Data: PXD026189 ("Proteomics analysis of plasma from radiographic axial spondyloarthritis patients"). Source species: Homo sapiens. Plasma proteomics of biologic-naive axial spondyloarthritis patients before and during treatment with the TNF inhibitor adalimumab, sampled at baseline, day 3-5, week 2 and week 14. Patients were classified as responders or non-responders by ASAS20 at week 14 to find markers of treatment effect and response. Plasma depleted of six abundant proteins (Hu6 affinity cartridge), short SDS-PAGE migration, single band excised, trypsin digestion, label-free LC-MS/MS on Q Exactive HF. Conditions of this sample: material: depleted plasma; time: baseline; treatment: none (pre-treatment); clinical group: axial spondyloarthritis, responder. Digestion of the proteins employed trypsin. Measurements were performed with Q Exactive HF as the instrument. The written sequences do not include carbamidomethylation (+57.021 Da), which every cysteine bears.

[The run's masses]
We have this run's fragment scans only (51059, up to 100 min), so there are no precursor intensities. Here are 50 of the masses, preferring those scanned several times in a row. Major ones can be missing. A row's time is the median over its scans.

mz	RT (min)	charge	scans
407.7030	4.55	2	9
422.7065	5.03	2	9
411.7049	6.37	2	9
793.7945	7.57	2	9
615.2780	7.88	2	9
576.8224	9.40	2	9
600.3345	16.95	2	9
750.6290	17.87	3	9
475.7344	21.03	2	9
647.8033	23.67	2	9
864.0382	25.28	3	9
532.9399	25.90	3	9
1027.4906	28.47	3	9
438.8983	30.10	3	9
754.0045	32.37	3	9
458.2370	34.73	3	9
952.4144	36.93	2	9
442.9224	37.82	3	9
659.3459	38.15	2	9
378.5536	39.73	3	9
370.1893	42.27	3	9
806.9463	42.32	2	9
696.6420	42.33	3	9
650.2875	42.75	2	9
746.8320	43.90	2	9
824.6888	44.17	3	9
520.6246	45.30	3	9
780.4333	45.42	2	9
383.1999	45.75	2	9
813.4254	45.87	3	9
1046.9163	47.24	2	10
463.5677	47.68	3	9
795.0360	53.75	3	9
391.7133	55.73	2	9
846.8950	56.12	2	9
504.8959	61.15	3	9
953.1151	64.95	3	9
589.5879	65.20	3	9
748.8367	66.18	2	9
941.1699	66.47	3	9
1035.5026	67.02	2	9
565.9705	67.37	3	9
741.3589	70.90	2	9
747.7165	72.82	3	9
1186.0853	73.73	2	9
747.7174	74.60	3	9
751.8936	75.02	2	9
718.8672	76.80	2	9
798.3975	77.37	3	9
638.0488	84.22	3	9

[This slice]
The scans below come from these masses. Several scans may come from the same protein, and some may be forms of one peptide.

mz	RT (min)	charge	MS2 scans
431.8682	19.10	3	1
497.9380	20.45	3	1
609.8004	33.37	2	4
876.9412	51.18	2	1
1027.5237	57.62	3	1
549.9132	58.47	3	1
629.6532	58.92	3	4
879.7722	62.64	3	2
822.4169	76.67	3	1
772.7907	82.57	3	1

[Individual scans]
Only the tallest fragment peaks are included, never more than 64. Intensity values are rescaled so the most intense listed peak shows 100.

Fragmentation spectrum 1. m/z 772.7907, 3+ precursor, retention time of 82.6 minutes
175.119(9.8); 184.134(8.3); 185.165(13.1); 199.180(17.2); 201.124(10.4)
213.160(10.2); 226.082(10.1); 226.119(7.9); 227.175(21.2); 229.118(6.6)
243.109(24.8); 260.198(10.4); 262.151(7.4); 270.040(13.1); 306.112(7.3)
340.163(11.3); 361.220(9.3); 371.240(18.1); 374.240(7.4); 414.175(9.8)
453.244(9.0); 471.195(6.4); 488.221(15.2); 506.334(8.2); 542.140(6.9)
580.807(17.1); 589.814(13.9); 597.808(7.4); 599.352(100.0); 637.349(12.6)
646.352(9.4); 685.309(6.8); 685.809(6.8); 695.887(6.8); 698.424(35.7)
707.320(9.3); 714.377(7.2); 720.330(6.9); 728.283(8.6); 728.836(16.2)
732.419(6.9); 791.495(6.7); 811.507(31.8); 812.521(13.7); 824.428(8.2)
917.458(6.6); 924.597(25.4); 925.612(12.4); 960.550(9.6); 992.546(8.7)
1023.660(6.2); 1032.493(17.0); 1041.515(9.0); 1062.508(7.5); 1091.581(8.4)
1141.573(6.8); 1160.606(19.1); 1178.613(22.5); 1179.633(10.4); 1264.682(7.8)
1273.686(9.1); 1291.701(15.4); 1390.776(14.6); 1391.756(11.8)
Fragment matches:
internal LV-CO: 185.165
internal IL-CO: 199.180
internal LS: 201.124
internal LV: 213.160
internal PQ: 226.119
internal IL: 227.175
internal N[Deamidated]L: 229.118
internal QN: 243.109
y2: 260.198
internal PQN: 340.163
y3: 374.240
internal PQNL: 453.244
b11-H2O++: 580.807
b11++: 589.814
y5: 599.352
b12-H2O++: 637.349
b12++: 646.352
b13++: 695.887
y6: 698.424
y7: 811.507
y8: 924.597
y9: 1023.660
b10: 1091.581
b11-H2O: 1160.606
b11: 1178.613
b12-H2O: 1273.686
b12: 1291.701
b13: 1390.776
Peptide matches: {"VGQLQLSHN[Deamidated]LSLVILVPQNLK as its M+2 isotope": 0.65, "VGQLQ[Deamidated]LSHNLSLVILVPQNLK as its M+2 isotope": 0.15, "VGQ[Deamidated]LQLSHNLSLVILVPQNLK as its M+2 isotope": 0.15}

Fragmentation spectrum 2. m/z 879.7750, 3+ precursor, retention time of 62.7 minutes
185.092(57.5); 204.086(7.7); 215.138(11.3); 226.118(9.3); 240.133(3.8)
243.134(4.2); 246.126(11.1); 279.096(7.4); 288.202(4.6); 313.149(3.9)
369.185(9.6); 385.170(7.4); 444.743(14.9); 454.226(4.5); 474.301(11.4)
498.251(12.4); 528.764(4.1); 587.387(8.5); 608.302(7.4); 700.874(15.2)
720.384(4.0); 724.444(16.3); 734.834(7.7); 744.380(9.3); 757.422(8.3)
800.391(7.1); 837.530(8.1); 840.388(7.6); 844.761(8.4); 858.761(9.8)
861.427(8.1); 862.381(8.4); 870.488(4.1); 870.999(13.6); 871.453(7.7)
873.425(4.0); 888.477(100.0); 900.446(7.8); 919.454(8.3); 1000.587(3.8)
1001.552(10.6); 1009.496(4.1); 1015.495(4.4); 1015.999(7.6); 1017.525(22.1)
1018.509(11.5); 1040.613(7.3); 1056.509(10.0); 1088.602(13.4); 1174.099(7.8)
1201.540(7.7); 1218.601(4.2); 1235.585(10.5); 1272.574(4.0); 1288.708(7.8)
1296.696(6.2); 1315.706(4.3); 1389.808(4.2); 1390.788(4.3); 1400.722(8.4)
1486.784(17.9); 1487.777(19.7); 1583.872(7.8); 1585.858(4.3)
Fragment matches: nothing assigned
Peptide matches: unassigned

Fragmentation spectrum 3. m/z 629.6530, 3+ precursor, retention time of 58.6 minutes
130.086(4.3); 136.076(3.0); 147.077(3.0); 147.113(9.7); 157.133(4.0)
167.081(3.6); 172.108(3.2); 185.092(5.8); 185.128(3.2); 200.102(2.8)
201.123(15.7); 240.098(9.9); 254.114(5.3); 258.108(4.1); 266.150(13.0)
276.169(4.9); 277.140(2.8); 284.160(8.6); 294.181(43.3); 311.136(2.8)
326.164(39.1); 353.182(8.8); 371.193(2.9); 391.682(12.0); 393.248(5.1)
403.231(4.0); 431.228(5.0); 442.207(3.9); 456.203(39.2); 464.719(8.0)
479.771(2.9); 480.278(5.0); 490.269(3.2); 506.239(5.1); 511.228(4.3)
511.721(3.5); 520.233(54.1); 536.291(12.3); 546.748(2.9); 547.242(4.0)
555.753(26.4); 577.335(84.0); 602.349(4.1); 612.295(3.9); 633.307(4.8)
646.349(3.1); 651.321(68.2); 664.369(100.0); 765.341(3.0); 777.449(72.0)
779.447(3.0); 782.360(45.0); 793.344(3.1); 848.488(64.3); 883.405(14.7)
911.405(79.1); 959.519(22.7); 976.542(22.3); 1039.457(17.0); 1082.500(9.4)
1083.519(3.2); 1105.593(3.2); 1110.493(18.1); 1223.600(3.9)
Fragment matches:
y1-NH3: 130.086
y1: 147.113
internal AL-CO: 157.133
internal SP-H2O: 167.081
internal QA-CO: 172.108
internal SP: 185.092
internal AL: 185.128
internal QA: 200.102
internal LS: 201.123
internal EQ-H2O: 240.098
internal EQ: 258.108
internal PSV-H2O: 266.150
y2-H2O: 276.169
b2-NH3: 277.140
internal PSV: 284.160
y2: 294.181
b5++: 326.164
internal SPSV: 371.193
b6++: 391.682
y3: 393.248
internal PSVF: 431.228
b7++: 456.203
y9-H2O++: 479.771
y4: 480.278
b8-H2O++: 511.228
b8-NH3++: 511.721
b8++: 520.233
b4: 536.291
b9-H2O++: 546.748
b9-NH3++: 547.242
b9++: 555.753
y5: 577.335
b10++: 612.295
b5-H2O: 633.307
y6-H2O: 646.349
b5: 651.321
y6: 664.369
b6-NH3: 765.341
y7: 777.449
b6: 782.360
y8: 848.488
a7: 883.405
b7: 911.405
y9-NH3: 959.519
y9: 976.542
b8: 1039.457
a9: 1082.500
y10: 1105.593
b9: 1110.493
b10: 1223.600
Peptide matches: {"HRLEDMEQALSPSVFK": 0.99}

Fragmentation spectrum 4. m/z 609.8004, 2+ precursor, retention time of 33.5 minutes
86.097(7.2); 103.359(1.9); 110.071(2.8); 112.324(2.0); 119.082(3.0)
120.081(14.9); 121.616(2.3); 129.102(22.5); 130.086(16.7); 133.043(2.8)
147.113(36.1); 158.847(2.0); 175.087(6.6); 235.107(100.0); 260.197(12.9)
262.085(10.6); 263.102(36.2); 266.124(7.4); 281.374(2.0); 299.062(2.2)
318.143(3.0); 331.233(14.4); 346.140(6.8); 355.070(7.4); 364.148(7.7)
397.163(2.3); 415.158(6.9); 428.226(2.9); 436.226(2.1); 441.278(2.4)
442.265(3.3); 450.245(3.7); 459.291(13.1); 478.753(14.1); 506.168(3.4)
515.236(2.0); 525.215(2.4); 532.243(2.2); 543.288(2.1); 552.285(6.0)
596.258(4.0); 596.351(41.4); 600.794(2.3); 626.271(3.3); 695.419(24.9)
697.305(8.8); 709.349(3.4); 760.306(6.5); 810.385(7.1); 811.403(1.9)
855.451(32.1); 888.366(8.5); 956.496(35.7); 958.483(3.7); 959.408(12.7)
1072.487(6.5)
Fragment matches:
imm(L/I): 86.097
imm(H): 110.071
imm(F): 120.081
y1-H2O: 129.102
y1-NH3: 130.086
imm(C(cam)): 133.043
y1: 147.113
a2: 235.107
y2: 260.197
internal TC: 262.085
b2: 263.102
internal HQ: 266.124
y3: 331.233
b3-H2O: 346.140
b3: 364.148
internal CVH: 397.163
y7++: 428.226
y4-H2O: 441.278
y4-NH3: 442.265
internal HQAL: 450.245
y4: 459.291
y8++: 478.753
b4-H2O: 506.168
y9++: 552.285
y5: 596.351
precursor-H2O++: 600.794
y6: 695.419
b6: 760.306
y7: 855.451
b7: 888.366
y8: 956.496
b8: 959.408
b9: 1072.487
Peptide matches: {"DFTCVHQALK": 0.99}

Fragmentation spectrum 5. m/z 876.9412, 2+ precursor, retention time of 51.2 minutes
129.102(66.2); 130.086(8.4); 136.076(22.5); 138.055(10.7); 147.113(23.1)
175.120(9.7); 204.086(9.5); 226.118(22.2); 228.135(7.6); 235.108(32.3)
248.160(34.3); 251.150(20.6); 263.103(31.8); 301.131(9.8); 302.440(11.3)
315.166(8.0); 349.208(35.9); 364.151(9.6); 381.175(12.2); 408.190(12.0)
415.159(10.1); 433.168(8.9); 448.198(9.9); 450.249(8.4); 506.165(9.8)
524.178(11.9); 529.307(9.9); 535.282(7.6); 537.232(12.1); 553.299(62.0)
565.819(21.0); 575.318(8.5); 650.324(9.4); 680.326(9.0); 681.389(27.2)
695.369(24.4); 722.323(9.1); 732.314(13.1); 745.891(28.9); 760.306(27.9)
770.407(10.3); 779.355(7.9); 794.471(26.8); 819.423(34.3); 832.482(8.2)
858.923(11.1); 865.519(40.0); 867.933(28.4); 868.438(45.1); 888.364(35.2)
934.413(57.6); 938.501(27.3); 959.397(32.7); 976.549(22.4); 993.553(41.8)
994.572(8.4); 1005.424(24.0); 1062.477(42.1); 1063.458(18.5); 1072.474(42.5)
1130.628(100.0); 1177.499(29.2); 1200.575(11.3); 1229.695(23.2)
Relative to scan 4, the neutral mass is about 534.28 Da heavier. Recurring here: that scan's b2, b3, b6, b7, b8, b9 and y1. Moved by the same mass: scan 4's y2 to 794.471 (y7 here), y3 to 865.519 (y8 here), y4 to 993.553 (y9 here), y5 to 1130.628 (y10 here), y6 to 1229.695 (y11 here).
Fragment matches:
y1-H2O: 129.102
y1-NH3: 130.086
y1: 147.113
a2: 235.108
y2: 248.160
b2: 263.103
y3: 349.208
b3: 364.151
b4-H2O: 506.165
b4: 524.178
y5-H2O: 535.282
y5: 553.299
y10++: 565.819
y6: 681.389
y12++: 695.369
a6: 732.314
y13++: 745.891
b6: 760.306
y7: 794.471
y14++: 819.423
y8: 865.519
precursor-H2O++: 867.933
precursor-NH3++: 868.438
b7: 888.364
b8: 959.397
y9-NH3: 976.549
y9: 993.553
b9: 1072.474
y10: 1130.628
b10: 1200.575
y11: 1229.695
Peptide matches: {"DFTCVHQALKGFTTK": 0.99}
Probable co-eluting peptide: DKATFGCHDGYSLDGPEEIECTK/3 at m/z 877.05, with b3 315.166, y3 408.190, y4 537.232, y6 779.355, y9 1062.477, y10 1177.499

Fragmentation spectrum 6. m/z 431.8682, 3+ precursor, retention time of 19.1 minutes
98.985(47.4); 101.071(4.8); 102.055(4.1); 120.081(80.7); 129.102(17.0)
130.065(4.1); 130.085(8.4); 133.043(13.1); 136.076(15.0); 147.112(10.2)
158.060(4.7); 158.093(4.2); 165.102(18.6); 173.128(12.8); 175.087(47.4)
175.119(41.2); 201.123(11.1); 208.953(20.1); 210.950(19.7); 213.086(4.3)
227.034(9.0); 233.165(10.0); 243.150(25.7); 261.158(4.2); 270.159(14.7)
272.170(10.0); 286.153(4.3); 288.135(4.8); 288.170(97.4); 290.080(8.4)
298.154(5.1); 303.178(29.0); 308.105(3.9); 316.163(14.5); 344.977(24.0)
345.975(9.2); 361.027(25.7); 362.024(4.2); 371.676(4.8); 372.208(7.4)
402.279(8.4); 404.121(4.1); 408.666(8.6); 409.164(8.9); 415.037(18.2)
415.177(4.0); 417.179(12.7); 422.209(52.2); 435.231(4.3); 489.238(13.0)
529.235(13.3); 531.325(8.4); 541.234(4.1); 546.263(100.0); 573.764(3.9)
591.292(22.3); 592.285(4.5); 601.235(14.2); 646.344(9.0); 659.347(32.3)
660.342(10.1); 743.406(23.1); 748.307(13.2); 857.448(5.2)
Fragment matches:
imm(E): 102.055
imm(F): 120.081
imm(C(cam)): 133.043
y1-NH3: 158.093
y1: 175.119
b2: 308.105
y6++: 372.208
y3: 402.279
y4: 531.325
y9++: 573.764
y5: 646.344
y6: 743.406
y7: 857.448
Peptide matches: {"FCENPDEVKR": 0.99}

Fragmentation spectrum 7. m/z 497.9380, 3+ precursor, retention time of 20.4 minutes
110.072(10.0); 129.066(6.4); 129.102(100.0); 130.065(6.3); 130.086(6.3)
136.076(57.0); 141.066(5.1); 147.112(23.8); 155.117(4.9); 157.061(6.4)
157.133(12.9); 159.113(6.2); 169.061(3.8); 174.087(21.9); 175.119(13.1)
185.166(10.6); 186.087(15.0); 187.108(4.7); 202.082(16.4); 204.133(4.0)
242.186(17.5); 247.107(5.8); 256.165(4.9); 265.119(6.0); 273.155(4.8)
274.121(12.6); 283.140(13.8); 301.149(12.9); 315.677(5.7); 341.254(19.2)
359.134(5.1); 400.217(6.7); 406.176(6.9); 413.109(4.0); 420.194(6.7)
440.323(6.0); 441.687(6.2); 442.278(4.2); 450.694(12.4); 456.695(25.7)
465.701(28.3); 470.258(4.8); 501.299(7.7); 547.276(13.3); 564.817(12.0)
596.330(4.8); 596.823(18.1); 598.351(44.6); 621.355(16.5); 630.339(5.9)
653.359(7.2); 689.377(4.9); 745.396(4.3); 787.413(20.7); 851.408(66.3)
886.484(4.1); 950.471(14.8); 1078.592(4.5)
Fragment matches:
y1-H2O: 129.102
y1-NH3: 130.086
y1: 147.112
a2: 174.087
b2: 202.082
a3: 273.155
b3-H2O: 283.140
b3: 301.149
internal VIK: 341.254
internal VIKV: 440.323
y10++: 596.330
y12++: 689.377
y7-CH4SO: 787.413
y7: 851.408
y8: 950.471
Peptide matches: {"NSVIKVPMM[Oxidation]NSKK": 0.55, "NSVIKVPM[Oxidation]MNSKK": 0.40}
These differ only in where the modification sits.

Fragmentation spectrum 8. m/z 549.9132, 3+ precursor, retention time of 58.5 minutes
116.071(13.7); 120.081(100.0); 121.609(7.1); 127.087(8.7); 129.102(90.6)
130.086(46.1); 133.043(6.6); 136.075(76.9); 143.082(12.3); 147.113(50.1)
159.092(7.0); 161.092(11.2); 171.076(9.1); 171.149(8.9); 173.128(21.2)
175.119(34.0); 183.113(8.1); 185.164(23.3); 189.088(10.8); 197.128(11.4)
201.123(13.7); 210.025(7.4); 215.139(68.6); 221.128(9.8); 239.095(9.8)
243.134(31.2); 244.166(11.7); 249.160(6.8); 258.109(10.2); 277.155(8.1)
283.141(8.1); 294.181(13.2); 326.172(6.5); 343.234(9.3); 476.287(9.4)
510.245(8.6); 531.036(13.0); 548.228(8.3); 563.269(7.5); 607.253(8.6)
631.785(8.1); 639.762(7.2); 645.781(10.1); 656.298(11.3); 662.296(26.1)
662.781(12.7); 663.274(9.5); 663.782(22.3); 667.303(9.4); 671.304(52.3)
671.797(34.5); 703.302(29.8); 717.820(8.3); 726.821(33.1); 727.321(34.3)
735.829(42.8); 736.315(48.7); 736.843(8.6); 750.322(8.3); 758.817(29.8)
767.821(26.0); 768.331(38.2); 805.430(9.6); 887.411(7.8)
Fragment matches:
imm(F): 120.081
y1-H2O: 129.102
y1-NH3: 130.086
y1: 147.113
y3++: 197.128
a2: 215.139
b2: 243.134
y2-NH3: 277.155
y2: 294.181
y10-H2O++: 563.269
y12-CH4SO++: 671.304
y12++: 703.302
y13-CH4SO++: 735.829
y13-H2O++: 758.817
y13++: 767.821
Peptide matches: {"LEDM[Oxidation]EQALSPSVFK + a calcium ion in place of two protons (+37.947 Da) (site open)": 0.40}

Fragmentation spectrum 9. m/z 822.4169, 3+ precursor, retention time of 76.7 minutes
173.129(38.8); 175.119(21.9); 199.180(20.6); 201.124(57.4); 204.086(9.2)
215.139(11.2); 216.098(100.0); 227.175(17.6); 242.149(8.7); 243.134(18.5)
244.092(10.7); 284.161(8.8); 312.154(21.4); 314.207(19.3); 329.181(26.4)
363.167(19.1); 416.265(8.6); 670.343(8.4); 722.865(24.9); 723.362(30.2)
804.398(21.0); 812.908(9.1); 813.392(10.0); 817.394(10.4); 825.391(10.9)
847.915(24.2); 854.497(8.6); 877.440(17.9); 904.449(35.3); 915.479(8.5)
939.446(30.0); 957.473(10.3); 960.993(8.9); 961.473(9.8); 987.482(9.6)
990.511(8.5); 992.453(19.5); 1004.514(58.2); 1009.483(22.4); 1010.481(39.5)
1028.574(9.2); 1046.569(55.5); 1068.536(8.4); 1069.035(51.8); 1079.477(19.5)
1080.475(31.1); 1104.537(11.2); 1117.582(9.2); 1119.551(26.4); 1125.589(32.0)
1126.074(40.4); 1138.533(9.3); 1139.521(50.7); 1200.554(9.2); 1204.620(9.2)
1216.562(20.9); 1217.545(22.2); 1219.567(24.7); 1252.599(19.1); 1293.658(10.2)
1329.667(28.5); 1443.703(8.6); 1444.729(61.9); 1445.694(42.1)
Fragment matches:
b2: 216.098
b3-NH3: 312.154
y3-NH3: 314.207
b3: 329.181
y12++: 722.865
y12++ 13C: 723.362
y13++: 804.398
y14++: 847.915
y15++: 904.449
y8: 957.473
y16++: 960.993
y17++: 1004.514
y18++: 1069.035
y9: 1104.537
y19++: 1125.589
y10: 1219.567
y11-H2O: 1329.667
y12: 1444.729
Peptide matches: {"TNLESILSYPKDFTCVHQ[Deamidated]ALK": 0.50}

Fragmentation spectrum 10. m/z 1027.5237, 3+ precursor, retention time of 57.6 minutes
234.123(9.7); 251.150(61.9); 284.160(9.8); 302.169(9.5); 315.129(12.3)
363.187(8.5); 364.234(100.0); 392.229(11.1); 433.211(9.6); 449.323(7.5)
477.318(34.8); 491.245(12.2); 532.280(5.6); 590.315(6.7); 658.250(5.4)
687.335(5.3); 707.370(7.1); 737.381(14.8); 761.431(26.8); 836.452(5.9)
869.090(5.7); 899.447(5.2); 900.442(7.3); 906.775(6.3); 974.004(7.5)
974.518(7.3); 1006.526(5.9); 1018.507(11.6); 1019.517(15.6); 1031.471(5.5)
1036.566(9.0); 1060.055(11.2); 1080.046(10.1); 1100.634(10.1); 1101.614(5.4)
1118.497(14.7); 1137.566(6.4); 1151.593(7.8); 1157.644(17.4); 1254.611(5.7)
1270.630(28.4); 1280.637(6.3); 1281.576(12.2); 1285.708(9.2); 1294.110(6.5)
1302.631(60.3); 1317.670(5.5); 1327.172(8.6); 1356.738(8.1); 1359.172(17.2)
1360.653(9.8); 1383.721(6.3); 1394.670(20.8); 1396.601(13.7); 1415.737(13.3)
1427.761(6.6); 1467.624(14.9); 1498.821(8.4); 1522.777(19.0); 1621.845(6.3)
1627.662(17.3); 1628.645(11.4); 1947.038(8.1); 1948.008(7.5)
Fragment matches:
b2: 251.150
b3: 364.234
a4: 449.323
b4: 477.318
internal PSM[Oxidation]NPD: 658.250
y7: 761.431
y19++: 974.004
y21++: 1080.046
y10: 1100.634
y11: 1157.644
y25-CH4SO++: 1270.630
y12: 1285.708
y25-NH3++: 1294.110
y25++: 1302.631
y26-CH4SO++: 1327.172
y13: 1356.738
y26++: 1359.172
y14: 1427.761
y15: 1498.821
Peptide matches: {"IHILPSM[Oxidation]NPDGYEVAAAQGPNKPGYLVGR": 0.90}
Probable co-eluting peptide: TTVMVKNEDSLVFVQTDK/2 at m/z 1027.53, with b3 302.169, y3 363.187, b4 433.211, y4 491.245, b5 532.280, y5 590.315, y6 737.381, y7 836.452, y9 1036.566, y10 1151.593, y11 1280.637, b12 1317.670, y13 1522.777, y14 1621.845

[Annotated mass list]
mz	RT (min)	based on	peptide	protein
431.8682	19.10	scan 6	FCENPDEVKR	F5
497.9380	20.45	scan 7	NSVIKVPMM[Oxidation]NSKK (site uncertain)	SERPING1
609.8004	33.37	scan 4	DFTCVHQALK	SERPING1
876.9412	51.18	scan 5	DFTCVHQALKGFTTK	SERPING1
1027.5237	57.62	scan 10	IHILPSM[Oxidation]NPDGYEVAAAQGPNKPGYLVGR	CPN1
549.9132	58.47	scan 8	LEDM[Oxidation]EQALSPSVFK + a calcium ion in place of two protons (+37.947 Da) (site open) (only a guess)	SERPING1, if the peptide is right
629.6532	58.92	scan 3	HRLEDMEQALSPSVFK	SERPING1
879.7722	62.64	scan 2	unassigned	-
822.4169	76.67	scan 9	TNLESILSYPKDFTCVHQ[Deamidated]ALK (uncertain)	SERPING1, if the peptide is right
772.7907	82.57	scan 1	VGQLQLSHN[Deamidated]LSLVILVPQNLK as its M+2 isotope (uncertain)	SERPING1

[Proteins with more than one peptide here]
- Scans 1, 3, 4, 5 and 7: 5 peptides of Plasma protease C1 inhibitor (SERPING1, P05155). These scans cover residues 202-216, 317-329 and 344-380 of its 500 residues. Scans 8 and 9 may belong here too.